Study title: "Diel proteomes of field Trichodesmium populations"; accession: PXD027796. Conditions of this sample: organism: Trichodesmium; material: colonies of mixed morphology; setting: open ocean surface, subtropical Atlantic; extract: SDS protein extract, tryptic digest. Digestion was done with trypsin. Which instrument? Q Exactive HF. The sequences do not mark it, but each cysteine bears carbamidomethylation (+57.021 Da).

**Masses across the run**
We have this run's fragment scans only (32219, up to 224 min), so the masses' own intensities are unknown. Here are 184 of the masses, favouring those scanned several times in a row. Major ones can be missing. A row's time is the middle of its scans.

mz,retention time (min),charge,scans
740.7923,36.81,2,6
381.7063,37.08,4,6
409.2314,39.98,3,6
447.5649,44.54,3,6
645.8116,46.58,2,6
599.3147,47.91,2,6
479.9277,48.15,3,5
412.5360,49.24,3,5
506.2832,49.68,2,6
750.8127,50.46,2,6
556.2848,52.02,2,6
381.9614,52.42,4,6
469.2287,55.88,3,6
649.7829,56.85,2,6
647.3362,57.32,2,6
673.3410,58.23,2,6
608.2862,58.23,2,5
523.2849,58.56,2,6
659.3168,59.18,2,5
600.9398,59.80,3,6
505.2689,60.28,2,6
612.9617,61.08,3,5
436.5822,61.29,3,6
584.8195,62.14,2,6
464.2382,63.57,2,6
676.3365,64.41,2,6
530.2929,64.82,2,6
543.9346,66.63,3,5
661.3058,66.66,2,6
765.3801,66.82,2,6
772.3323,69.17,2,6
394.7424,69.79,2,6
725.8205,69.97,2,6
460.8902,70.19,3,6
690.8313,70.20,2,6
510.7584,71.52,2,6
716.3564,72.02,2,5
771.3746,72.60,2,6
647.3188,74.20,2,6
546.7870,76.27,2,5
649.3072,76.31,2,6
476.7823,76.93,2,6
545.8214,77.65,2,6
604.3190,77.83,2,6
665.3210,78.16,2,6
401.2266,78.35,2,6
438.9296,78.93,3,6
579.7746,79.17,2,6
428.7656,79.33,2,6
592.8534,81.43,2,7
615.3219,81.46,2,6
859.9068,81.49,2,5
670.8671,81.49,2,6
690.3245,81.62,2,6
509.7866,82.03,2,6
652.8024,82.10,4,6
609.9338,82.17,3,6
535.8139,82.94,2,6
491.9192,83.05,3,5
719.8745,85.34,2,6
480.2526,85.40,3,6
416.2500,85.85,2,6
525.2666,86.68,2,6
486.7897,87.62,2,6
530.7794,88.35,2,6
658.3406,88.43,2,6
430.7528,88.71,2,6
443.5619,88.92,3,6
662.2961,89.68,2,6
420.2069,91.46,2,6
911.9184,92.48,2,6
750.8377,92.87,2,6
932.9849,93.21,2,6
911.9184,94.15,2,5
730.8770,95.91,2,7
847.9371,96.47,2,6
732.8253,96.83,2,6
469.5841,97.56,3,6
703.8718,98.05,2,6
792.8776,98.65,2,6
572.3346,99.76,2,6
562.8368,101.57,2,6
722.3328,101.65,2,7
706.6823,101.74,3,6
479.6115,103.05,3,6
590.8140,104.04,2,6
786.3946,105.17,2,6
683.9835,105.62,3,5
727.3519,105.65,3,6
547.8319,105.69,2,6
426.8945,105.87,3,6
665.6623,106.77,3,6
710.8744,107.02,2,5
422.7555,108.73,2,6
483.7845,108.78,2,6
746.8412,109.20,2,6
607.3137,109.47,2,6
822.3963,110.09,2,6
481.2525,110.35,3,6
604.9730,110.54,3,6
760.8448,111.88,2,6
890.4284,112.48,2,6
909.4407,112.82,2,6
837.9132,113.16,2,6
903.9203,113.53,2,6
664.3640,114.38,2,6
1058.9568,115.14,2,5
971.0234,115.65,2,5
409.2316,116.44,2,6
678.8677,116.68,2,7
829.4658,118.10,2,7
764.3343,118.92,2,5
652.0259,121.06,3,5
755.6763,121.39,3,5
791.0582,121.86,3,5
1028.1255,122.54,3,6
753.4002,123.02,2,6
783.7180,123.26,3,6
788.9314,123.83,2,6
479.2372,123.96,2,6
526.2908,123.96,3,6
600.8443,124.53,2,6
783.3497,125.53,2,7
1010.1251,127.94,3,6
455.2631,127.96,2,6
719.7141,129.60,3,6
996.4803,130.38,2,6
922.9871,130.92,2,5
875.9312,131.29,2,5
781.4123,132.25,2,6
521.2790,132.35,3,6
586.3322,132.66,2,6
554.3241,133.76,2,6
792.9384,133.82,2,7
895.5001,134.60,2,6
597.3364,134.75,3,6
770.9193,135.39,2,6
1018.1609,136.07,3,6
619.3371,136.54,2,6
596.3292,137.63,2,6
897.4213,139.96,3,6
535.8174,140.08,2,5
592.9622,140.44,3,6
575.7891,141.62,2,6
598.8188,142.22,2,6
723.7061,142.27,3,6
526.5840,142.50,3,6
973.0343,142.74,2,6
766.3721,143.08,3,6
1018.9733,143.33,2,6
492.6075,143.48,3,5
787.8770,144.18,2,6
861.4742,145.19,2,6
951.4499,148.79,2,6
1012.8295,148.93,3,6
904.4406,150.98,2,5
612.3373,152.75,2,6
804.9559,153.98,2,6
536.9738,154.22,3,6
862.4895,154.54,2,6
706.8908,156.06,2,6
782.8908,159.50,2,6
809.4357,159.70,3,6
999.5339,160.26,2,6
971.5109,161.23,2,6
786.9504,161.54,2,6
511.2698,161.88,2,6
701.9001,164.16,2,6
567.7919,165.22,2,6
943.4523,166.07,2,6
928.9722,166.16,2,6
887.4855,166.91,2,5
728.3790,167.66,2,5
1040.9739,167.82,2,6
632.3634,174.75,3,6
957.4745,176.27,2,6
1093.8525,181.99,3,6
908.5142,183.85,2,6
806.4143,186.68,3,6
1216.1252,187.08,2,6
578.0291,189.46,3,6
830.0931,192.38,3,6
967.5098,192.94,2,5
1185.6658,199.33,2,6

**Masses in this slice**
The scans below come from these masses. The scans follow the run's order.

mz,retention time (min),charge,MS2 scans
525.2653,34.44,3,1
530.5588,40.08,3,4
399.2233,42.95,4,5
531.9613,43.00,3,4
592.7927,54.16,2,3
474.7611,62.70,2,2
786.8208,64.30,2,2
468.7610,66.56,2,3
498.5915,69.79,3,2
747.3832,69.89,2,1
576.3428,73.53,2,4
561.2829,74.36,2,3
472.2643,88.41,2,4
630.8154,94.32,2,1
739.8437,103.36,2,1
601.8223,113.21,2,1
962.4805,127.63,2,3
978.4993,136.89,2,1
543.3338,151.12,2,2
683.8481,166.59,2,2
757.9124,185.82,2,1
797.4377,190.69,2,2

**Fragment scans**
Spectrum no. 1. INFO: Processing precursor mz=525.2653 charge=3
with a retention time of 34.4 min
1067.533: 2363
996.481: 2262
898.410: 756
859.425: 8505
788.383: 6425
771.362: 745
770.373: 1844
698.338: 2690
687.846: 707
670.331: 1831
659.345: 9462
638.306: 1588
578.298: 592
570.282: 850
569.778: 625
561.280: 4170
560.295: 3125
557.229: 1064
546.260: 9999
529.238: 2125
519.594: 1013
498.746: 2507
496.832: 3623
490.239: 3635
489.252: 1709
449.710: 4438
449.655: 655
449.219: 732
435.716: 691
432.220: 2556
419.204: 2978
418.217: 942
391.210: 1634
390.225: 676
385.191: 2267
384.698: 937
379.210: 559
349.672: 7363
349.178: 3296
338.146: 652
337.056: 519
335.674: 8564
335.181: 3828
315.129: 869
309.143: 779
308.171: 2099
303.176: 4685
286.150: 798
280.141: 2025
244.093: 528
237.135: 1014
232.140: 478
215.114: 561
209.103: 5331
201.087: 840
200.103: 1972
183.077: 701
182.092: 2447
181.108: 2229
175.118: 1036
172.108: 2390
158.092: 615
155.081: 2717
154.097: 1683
Peptide: QAVHAAHAEINEAGR (confident)
Interpreted peaks: 175.118 is y1, 232.140 is y2, 303.176 is y3, 432.220 is y4, 546.260 is y5, 659.345 is y6, 788.383 is y7, 859.425 is y8, 996.481 is y9, 498.746 is y9^2, 1067.533 is y10, 569.778 is y11^2, 638.306 is y12^2, 687.846 is y13^2, 200.103 is b2, 578.298 is b6, 158.092 is y1-17, 215.114 is y2-17, 286.150 is y3-17, 529.238 is y5-17, 770.373 is y7-18, 771.362 is y7-17, 182.092 is b2-18, 183.077 is b2-17, 418.217 is b4-18, 419.204 is b4-17, 489.252 is b5-18, 490.239 is b5-17, 560.295 is b6-18, 561.280 is b6-17, 698.338 is b7-17, 349.178 is b7-18^2, 349.672 is b7-17^2, 384.698 is b8-18^2, 385.191 is b8-17^2, 898.410 is b9-17, 449.219 is b9-18^2, 449.710 is b9-17^2, 172.108 is a2, 519.594 is prec-17^3, 181.108 is int(HA-28), 201.087 is int(AE), 209.103 is int(HA), 237.135 is int(VH), 244.093 is int(NE), 280.141 is int(HAA), 308.171 is int(AVH), 315.129 is int(NEA), 338.146 is int(HAE), 379.210 is int(AVHA), 570.282 is y11^2 M+1

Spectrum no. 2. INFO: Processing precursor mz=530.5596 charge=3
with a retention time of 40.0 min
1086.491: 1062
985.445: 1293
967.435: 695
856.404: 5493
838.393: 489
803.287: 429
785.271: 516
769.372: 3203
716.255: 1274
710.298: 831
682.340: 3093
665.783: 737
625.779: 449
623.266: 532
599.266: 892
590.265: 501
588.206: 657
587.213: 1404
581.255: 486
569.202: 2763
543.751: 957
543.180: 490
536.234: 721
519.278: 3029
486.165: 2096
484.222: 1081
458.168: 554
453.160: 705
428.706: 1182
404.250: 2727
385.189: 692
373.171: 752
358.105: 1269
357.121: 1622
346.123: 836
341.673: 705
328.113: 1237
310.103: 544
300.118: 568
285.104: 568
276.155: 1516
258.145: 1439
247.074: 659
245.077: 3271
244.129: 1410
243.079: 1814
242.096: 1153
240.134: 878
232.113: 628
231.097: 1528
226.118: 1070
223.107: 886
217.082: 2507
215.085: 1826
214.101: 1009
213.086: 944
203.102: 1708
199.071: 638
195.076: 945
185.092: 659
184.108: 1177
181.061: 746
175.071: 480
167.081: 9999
Peptide: QMEETDSSYDKEK (confident)
Interpreted peaks: 276.155 is y2, 404.250 is y3, 519.278 is y4, 682.340 is y5, 341.673 is y5^2, 769.372 is y6, 385.189 is y6^2, 856.404 is y7, 428.706 is y7^2, 665.783 is y11^2, 258.145 is y2-18, 838.393 is y7-18, 242.096 is b2-18, 243.079 is b2-17, 716.255 is b6-18, 803.287 is b7-18, 232.113 is a2, 328.113 is int(ETD-18), 346.123 is int(ETD), 373.171 is int(DKE), 453.160 is int(DSSY), 536.234 is int(YDKE)

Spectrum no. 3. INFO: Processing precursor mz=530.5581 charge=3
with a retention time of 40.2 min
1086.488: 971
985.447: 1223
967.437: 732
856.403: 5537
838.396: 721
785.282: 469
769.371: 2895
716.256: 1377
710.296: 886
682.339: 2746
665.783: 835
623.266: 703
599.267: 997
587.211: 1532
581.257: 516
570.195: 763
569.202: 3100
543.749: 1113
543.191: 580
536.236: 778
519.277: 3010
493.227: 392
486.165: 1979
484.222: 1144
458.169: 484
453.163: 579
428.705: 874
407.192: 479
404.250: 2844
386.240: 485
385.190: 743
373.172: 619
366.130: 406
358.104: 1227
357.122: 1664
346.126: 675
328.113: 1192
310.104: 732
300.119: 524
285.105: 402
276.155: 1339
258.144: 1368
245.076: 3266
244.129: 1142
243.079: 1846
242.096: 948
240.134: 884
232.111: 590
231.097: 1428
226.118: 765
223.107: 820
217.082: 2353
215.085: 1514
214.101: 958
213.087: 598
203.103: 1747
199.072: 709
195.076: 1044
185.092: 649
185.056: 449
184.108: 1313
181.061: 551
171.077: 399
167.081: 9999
Same precursor as scan 2 and at about the same time. The peaks in common include scan 2's y3, y4, y5, y6, y6^2, y7, y7^2 and y11^2.
Peptide: QMEETDSSYDKEK (confident)
Interpreted peaks: 276.155 is y2, 404.250 is y3, 519.277 is y4, 682.339 is y5, 769.371 is y6, 385.190 is y6^2, 856.403 is y7, 428.705 is y7^2, 665.783 is y11^2, 258.144 is y2-18, 386.240 is y3-18, 838.396 is y7-18, 242.096 is b2-18, 243.079 is b2-17, 716.256 is b6-18, 232.111 is a2, 328.113 is int(ETD-18), 346.126 is int(ETD), 366.130 is int(SYD), 373.172 is int(DKE), 407.192 is int(YDK), 453.163 is int(DSSY), 536.236 is int(YDKE)

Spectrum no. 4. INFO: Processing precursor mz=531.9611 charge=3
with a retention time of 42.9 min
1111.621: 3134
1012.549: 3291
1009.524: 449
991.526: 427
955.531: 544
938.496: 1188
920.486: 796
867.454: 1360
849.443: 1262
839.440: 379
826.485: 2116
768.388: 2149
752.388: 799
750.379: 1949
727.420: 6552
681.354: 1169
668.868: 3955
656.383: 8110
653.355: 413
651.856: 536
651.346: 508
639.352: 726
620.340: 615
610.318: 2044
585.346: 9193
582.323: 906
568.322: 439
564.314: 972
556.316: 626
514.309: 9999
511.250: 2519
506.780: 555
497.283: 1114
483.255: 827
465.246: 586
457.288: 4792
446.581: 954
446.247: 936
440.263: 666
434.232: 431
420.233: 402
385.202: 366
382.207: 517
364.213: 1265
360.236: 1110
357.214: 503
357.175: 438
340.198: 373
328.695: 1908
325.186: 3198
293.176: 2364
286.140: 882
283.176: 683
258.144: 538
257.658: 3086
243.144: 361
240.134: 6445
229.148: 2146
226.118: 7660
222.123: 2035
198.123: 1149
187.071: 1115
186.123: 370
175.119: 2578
Peptide: EKPQVGEVAAAGPGKR (confident)
Interpreted peaks: 175.119 is y1, 360.236 is y3, 457.288 is y4, 229.148 is y4^2, 514.309 is y5, 257.658 is y5^2, 585.346 is y6, 293.176 is y6^2, 656.383 is y7, 328.695 is y7^2, 727.420 is y8, 364.213 is y8^2, 826.485 is y9, 955.531 is y10, 1012.549 is y11, 506.780 is y11^2, 1111.621 is y12, 556.316 is y12^2, 620.340 is y13^2, 668.868 is y14^2, 446.247 is y14^3, 258.144 is b2, 483.255 is b4, 582.323 is b5, 768.388 is b7, 867.454 is b8, 434.232 is b8^2, 938.496 is b9, 1009.524 is b10, 440.263 is y4-17, 497.283 is y5-17, 568.322 is y6-17, 240.134 is b2-18, 465.246 is b4-18, 564.314 is b5-18, 750.379 is b7-18, 849.443 is b8-18, 920.486 is b9-18, 991.526 is b10-18, 186.123 is int(GK), 187.071 is int(GE), 198.123 is int(PQ-28), 226.118 is int(PQ), 283.176 is int(PGK), 286.140 is int(VGE), 325.186 is int(PQV), 340.198 is int(GPGK), 357.175 is int(GEVA), 382.207 is int(PQVG), 511.250 is int(PQVGE), 610.318 is int(PQVGEV), 446.581 is y14^3 M+1

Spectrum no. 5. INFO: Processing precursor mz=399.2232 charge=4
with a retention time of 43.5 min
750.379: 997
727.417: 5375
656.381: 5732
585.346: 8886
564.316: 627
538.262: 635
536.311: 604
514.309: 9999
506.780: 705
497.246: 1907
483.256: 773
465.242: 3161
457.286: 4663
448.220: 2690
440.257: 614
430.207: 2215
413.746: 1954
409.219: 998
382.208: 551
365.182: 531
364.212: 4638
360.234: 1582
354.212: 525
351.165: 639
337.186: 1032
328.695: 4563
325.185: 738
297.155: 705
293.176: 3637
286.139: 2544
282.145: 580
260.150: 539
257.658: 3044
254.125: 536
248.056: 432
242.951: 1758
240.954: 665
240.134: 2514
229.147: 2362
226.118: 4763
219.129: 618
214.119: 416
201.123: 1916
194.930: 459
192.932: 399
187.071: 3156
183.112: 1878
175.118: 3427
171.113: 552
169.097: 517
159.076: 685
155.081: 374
The same neutral mass as scan 4, at another charge. The peaks in common include that scan's y5^2, y6, y6^2, y7, y7^2, y8, y8^2 and y11^2.
Peptide: EKPQVGEVAAAGPGKR (confident)
Interpreted peaks: 175.118 is y1, 360.234 is y3, 457.286 is y4, 229.147 is y4^2, 514.309 is y5, 257.658 is y5^2, 585.346 is y6, 293.176 is y6^2, 656.381 is y7, 328.695 is y7^2, 727.417 is y8, 364.212 is y8^2, 413.746 is y9^2, 506.780 is y11^2, 483.256 is b4, 440.257 is y4-17, 240.134 is b2-18, 337.186 is b3-18, 169.097 is b3-18^2, 465.242 is b4-18, 564.316 is b5-18, 750.379 is b7-18, 155.081 is int(GP), 159.076 is int(GE-28), 171.113 is int(VA), 187.071 is int(GE), 214.119 is int(AAA), 226.118 is int(PQ), 286.139 is int(VGE), 297.155 is int(AAGP), 325.185 is int(PQV), 354.212 is int(KPQ), 382.208 is int(PQVG)

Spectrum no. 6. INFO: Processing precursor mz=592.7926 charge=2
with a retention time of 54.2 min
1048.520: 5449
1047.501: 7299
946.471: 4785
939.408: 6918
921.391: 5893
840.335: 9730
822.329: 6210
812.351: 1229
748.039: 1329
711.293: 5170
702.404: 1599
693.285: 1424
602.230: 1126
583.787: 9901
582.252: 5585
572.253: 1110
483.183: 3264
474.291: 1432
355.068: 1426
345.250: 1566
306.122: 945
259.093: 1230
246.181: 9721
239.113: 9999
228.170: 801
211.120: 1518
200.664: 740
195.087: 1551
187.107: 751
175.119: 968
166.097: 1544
Peptide: HTEDVEEVVK (confident)
Interpreted peaks: 246.181 is y2, 345.250 is y3, 474.291 is y4, 702.404 is y6, 946.471 is y8, 239.113 is b2, 483.183 is b4, 582.252 is b5, 711.293 is b6, 840.335 is b7, 939.408 is b8, 228.170 is y2-18, 693.285 is b6-18, 822.329 is b7-18, 921.391 is b8-18, 211.120 is a2, 583.787 is prec-18^2, 259.093 is int(EE)

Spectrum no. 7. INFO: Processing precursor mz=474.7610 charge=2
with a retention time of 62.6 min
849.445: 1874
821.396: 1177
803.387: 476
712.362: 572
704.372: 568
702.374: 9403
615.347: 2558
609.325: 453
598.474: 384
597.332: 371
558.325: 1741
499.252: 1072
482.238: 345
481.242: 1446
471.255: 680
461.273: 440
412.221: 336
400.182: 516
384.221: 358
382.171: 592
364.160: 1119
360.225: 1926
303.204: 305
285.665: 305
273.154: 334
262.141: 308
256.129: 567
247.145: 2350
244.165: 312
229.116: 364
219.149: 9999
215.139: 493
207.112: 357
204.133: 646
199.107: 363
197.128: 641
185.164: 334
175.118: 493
Peptide: VFSGPTGVGK (confident)
Interpreted peaks: 204.133 is y2, 303.204 is y3, 360.225 is y4, 461.273 is y5, 558.325 is y6, 615.347 is y7, 702.374 is y8, 849.445 is y9, 247.145 is b2, 597.332 is y7-18, 219.149 is a2, 199.107 is int(PT), 256.129 is int(GPT), 412.221 is int(PTGVG)

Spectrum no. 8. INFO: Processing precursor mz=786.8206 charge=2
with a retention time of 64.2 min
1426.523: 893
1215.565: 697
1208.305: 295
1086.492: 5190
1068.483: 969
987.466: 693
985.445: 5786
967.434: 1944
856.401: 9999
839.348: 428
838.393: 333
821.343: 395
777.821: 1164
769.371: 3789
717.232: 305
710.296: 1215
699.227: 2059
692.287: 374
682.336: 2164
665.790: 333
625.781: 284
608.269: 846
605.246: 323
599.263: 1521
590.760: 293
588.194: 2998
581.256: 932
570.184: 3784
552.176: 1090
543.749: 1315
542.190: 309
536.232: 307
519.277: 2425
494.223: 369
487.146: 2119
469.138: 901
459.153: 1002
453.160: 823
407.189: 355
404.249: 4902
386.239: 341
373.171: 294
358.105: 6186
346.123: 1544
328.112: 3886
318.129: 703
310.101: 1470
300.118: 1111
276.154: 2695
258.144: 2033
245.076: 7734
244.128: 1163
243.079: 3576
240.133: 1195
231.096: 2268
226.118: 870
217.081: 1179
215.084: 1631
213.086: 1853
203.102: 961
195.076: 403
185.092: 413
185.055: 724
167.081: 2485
Relative to scan 3, the neutral mass is about 17.03 Da lighter. Recurring here: that scan's y2, y3, y4, y5, y6, y7 and y11^2.
Peptide: [Gln->pyro-Glu]-QMEETDSSYDKEK (confident)
Interpreted peaks: 276.154 is y2, 404.249 is y3, 519.277 is y4, 682.336 is y5, 769.371 is y6, 856.401 is y7, 665.790 is y11^2, 243.079 is b2, 717.232 is b6, 1426.523 is b12, 258.144 is y2-18, 386.239 is y3-18, 838.393 is y7-18, 699.227 is b6-18, 215.084 is a2, 777.821 is prec-18^2, 328.112 is int(ETD-18), 346.123 is int(ETD), 373.171 is int(DKE), 407.189 is int(YDK), 453.160 is int(DSSY), 494.223 is int(SYDK), 536.232 is int(YDKE)

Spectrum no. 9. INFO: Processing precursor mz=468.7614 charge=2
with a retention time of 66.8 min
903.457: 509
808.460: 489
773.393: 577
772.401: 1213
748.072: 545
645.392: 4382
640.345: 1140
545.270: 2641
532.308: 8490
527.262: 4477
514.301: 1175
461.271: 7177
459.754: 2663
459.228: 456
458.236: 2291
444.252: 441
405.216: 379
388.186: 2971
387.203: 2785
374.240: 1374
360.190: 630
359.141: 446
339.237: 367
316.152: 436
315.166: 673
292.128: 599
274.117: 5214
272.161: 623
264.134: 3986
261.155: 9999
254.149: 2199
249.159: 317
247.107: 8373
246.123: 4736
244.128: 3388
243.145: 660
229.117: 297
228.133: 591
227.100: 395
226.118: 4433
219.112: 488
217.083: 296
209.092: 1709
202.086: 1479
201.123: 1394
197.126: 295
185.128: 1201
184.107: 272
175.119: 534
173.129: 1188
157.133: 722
Peptide: QYLASINK (confident)
Interpreted peaks: 261.155 is y2, 374.240 is y3, 461.271 is y4, 532.308 is y5, 645.392 is y6, 808.460 is y7, 292.128 is b2, 405.216 is b3, 243.145 is y2-18, 244.128 is y2-17, 514.301 is y5-18, 274.117 is b2-18, 387.203 is b3-18, 388.186 is b3-17, 458.236 is b4-18, 459.228 is b4-17, 545.270 is b5-18, 772.401 is b7-18, 264.134 is a2, 459.754 is prec-18^2, 157.133 is int(LA-28), 173.129 is int(SI-28), 185.128 is int(LA), 201.123 is int(SI), 228.133 is int(IN), 254.149 is int(LAS-18), 272.161 is int(LAS), 315.166 is int(SIN)

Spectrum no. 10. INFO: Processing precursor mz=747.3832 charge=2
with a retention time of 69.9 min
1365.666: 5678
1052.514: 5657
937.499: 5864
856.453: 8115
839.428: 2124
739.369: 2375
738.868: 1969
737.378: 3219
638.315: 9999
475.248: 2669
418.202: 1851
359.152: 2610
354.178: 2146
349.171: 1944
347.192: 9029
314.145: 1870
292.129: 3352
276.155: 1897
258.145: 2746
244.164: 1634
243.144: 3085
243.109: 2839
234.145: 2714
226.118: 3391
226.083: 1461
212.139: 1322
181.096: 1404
Peptide: KNQADSLVYQAEK (confident)
Interpreted peaks: 276.155 is y2, 347.192 is y3, 475.248 is y4, 638.315 is y5, 737.378 is y6, 937.499 is y8, 1052.514 is y9, 1365.666 is y12, 243.144 is b2, 856.453 is b8, 258.145 is y2-18, 226.118 is b2-17, 354.178 is b3-17, 314.145 is b6-17^2, 739.369 is b7-18, 839.428 is b8-17, 738.868 is prec-17^2, 243.109 is int(NQ), 292.129 is int(YQ)

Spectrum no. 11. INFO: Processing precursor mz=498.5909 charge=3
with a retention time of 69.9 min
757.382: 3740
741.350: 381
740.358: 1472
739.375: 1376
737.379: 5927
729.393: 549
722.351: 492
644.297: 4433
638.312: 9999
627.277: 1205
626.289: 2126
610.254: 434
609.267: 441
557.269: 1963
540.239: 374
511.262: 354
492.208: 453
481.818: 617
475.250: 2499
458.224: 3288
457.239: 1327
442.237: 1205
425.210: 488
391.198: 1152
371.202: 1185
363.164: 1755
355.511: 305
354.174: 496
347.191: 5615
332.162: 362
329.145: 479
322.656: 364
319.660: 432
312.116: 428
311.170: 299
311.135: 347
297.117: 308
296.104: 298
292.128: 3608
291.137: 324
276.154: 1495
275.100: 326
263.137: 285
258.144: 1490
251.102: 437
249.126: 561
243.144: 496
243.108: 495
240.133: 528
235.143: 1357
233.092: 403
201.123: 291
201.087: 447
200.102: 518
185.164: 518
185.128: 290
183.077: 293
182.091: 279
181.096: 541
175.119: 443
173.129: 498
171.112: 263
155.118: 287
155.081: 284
The same neutral mass as scan 10, at another charge and at about the same time. The peaks in common include that scan's b2, y2, y3, y4, y5 and y6.
Peptide: KNQADSLVYQAEK (confident)
Interpreted peaks: 276.154 is y2, 347.191 is y3, 475.250 is y4, 638.312 is y5, 319.660 is y5^2, 737.379 is y6, 243.144 is b2, 371.202 is b3, 442.237 is b4, 557.269 is b5, 644.297 is b6, 757.382 is b7, 258.144 is y2-18, 457.239 is y4-18, 458.224 is y4-17, 354.174 is b3-17, 425.210 is b4-17, 540.239 is b5-17, 626.289 is b6-18, 627.277 is b6-17, 739.375 is b7-18, 740.358 is b7-17, 173.129 is int(SL-28), 183.077 is int(AE-18), 200.102 is int(QA), 201.087 is int(AE), 201.123 is int(SL), 235.143 is int(VY-28), 243.108 is int(NQ), 263.137 is int(VY), 292.128 is int(YQ), 311.135 is int(QAE-18), 329.145 is int(QAE), 363.164 is int(YQA), 391.198 is int(VYQ), 492.208 is int(YQAE)

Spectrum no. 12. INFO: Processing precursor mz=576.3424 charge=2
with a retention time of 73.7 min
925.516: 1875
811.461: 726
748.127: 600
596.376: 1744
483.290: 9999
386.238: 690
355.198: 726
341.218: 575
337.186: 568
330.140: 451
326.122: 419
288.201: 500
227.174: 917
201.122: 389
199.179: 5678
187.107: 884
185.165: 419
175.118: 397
Peptide: LINSQLPPAAK (confident)
Interpreted peaks: 386.238 is y4, 483.290 is y5, 596.376 is y6, 811.461 is y8, 925.516 is y9, 227.174 is b2, 341.218 is b3, 201.122 is y2-17, 199.179 is a2, 330.140 is int(NSQ), 337.186 is int(PPAA)

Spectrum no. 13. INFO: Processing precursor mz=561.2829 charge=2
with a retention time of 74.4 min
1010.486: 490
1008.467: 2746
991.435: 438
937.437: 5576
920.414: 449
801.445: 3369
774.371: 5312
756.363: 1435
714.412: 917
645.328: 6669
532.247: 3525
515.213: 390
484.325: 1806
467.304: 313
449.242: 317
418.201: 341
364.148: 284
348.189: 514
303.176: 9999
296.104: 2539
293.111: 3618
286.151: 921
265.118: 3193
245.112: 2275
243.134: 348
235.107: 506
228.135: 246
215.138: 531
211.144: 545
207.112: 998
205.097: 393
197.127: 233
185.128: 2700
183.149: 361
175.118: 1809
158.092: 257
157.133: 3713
Peptide: LAYEINN[Deamidated]QR (confident)
Interpreted peaks: 175.118 is y1, 303.176 is y2, 418.201 is y3, 532.247 is y4, 645.328 is y5, 774.371 is y6, 937.437 is y7, 1008.467 is y8, 185.128 is b2, 348.189 is b3, 158.092 is y1-17, 286.151 is y2-17, 515.213 is y4-17, 756.363 is y6-18, 920.414 is y7-17, 991.435 is y8-17, 157.133 is a2, 207.112 is int(AY-28), 215.138 is int(EI-28), 228.135 is int(IN), 235.107 is int(AY), 243.134 is int(EI), 265.118 is int(YE-28), 293.111 is int(YE), 364.148 is int(AYE)

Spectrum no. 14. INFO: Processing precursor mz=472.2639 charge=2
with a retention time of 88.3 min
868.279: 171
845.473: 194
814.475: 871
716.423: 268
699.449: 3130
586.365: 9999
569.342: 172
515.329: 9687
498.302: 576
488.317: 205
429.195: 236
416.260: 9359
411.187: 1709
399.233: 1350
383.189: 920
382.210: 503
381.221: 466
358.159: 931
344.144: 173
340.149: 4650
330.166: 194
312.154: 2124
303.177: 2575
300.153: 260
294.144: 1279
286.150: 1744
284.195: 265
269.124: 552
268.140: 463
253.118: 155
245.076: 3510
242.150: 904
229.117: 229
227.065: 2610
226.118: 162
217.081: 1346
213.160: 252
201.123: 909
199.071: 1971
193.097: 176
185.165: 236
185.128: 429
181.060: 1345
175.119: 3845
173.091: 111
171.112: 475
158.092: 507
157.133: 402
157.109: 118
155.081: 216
Peptide: EDLAVLQR (confident)
Interpreted peaks: 175.119 is y1, 303.177 is y2, 416.260 is y3, 515.329 is y4, 586.365 is y5, 699.449 is y6, 814.475 is y7, 245.076 is b2, 358.159 is b3, 429.195 is b4, 157.109 is y1-18, 158.092 is y1-17, 286.150 is y2-17, 399.233 is y3-17, 498.302 is y4-17, 569.342 is y5-17, 227.065 is b2-18, 340.149 is b3-18, 411.187 is b4-18, 217.081 is a2, 330.166 is a3, 157.133 is int(LA-28), 171.112 is int(AV), 185.128 is int(LA), 185.165 is int(VL-28), 201.123 is int(DL-28), 213.160 is int(VL), 229.117 is int(DL), 242.150 is int(LQ), 284.195 is int(LAV), 300.153 is int(DLA)

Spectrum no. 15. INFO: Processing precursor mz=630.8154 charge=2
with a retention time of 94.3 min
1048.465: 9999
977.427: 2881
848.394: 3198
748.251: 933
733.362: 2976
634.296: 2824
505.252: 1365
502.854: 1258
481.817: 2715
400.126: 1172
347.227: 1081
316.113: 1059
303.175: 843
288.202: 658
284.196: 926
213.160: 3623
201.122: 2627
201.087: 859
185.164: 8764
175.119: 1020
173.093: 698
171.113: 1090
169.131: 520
Peptide: IVAEDVEMAAGR (confident)
Interpreted peaks: 175.119 is y1, 303.175 is y3, 505.252 is y5, 634.296 is y6, 733.362 is y7, 848.394 is y8, 977.427 is y9, 1048.465 is y10, 213.160 is b2, 284.196 is b3, 185.164 is a2, 171.113 is int(VA), 173.093 is int(AE-28), 201.087 is int(AE), 316.113 is int(AED)

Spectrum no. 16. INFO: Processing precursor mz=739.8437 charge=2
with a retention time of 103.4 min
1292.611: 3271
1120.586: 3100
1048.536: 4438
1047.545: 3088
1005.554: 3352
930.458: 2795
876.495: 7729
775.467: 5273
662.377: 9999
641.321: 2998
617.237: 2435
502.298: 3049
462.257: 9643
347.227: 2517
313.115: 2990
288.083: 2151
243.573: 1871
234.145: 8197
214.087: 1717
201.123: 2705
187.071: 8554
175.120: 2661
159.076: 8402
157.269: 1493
Peptide: no confident match

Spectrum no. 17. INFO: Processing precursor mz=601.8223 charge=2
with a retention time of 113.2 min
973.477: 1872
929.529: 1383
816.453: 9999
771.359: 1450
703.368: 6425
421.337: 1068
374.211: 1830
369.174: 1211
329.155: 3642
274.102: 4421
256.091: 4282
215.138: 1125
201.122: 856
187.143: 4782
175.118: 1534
Peptide: DGTILTLDAQR (fairly confident)
Interpreted peaks: 175.118 is y1, 374.211 is y3, 703.368 is y6, 816.453 is y7, 929.529 is y8, 274.102 is b3, 256.091 is b3-18, 369.174 is b4-18, 187.143 is int(TI-28), 215.138 is int(TI)

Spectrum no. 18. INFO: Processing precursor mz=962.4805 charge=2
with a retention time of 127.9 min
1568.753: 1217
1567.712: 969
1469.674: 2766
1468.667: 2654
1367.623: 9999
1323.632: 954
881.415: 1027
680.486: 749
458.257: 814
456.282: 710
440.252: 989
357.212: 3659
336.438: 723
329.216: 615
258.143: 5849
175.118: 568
Peptide: TGVVVTPGNAFGSGGEGYVR (fairly confident)
Interpreted peaks: 175.118 is y1, 881.415 is y9, 1367.623 is y14, 1468.667 is y15, 258.143 is b3, 357.212 is b4, 456.282 is b5, 1469.674 is b17-18, 329.216 is a4

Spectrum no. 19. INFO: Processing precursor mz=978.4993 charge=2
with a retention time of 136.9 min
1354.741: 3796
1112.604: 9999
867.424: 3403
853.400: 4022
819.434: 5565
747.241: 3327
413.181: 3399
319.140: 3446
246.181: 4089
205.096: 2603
Peptide: FGNPWEIARPGEQVEVK (fairly confident)
Interpreted peaks: 246.181 is y2, 1112.604 is y10, 1354.741 is y12, 819.434 is y14^2, 205.096 is b2, 319.140 is b3, 413.181 is int(PWE)

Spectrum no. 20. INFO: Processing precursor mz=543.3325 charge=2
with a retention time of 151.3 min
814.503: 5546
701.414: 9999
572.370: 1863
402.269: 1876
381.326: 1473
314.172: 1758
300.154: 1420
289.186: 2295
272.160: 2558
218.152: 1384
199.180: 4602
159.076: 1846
Peptide: SAIIEAVLAAK (confident)
Interpreted peaks: 218.152 is y2, 289.186 is y3, 402.269 is y4, 572.370 is y6, 701.414 is y7, 814.503 is y8, 159.076 is b2, 272.160 is b3, 300.154 is int(EAV), 314.172 is int(IEA)

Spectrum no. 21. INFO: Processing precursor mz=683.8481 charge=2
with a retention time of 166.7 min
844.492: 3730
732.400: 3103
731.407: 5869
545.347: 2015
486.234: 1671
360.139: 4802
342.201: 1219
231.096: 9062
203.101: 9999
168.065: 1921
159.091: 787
Peptide: TEEYIGEWLVK (confident)
Interpreted peaks: 545.347 is y4, 731.407 is y6, 844.492 is y7, 231.096 is b2, 360.139 is b3, 203.101 is a2, 486.234 is int(IGEW), 159.091 is Imm-W

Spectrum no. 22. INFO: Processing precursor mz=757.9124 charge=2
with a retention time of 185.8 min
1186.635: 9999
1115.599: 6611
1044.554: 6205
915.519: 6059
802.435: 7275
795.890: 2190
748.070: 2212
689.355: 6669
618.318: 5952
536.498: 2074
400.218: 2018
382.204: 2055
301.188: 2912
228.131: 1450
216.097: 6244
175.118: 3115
Peptide: unknown

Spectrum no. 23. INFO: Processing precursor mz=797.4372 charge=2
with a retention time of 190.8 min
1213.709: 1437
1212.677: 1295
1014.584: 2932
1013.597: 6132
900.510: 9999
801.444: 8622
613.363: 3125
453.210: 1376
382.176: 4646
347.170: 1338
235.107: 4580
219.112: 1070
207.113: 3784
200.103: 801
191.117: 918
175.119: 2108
Peptide: SFFAQLVSTPILDR (confident)
Interpreted peaks: 175.119 is y1, 613.363 is y5, 801.444 is y7, 900.510 is y8, 1013.597 is y9, 1212.677 is y11, 235.107 is b2, 382.176 is b3, 453.210 is b4, 207.113 is a2, 191.117 is int(FA-28), 200.103 is int(AQ), 219.112 is int(FA), 347.170 is int(FAQ)

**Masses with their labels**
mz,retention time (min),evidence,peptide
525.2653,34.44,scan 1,QAVHAAHAEINEAGR
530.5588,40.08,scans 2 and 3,QMEETDSSYDKEK
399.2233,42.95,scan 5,EKPQVGEVAAAGPGKR
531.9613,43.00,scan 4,EKPQVGEVAAAGPGKR
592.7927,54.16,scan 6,HTEDVEEVVK
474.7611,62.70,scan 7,VFSGPTGVGK
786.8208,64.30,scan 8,[Gln->pyro-Glu]-QMEETDSSYDKEK
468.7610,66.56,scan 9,QYLASINK
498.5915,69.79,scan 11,KNQADSLVYQAEK
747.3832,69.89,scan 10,KNQADSLVYQAEK
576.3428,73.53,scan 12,LINSQLPPAAK
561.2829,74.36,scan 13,LAYEINN[Deamidated]QR
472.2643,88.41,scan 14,EDLAVLQR
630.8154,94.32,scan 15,IVAEDVEMAAGR
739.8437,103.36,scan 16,no label
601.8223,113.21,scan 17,DGTILTLDAQR
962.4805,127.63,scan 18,TGVVVTPGNAFGSGGEGYVR
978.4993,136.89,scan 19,FGNPWEIARPGEQVEVK
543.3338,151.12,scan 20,SAIIEAVLAAK
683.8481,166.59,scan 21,TEEYIGEWLVK
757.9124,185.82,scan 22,no label
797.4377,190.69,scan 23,SFFAQLVSTPILDR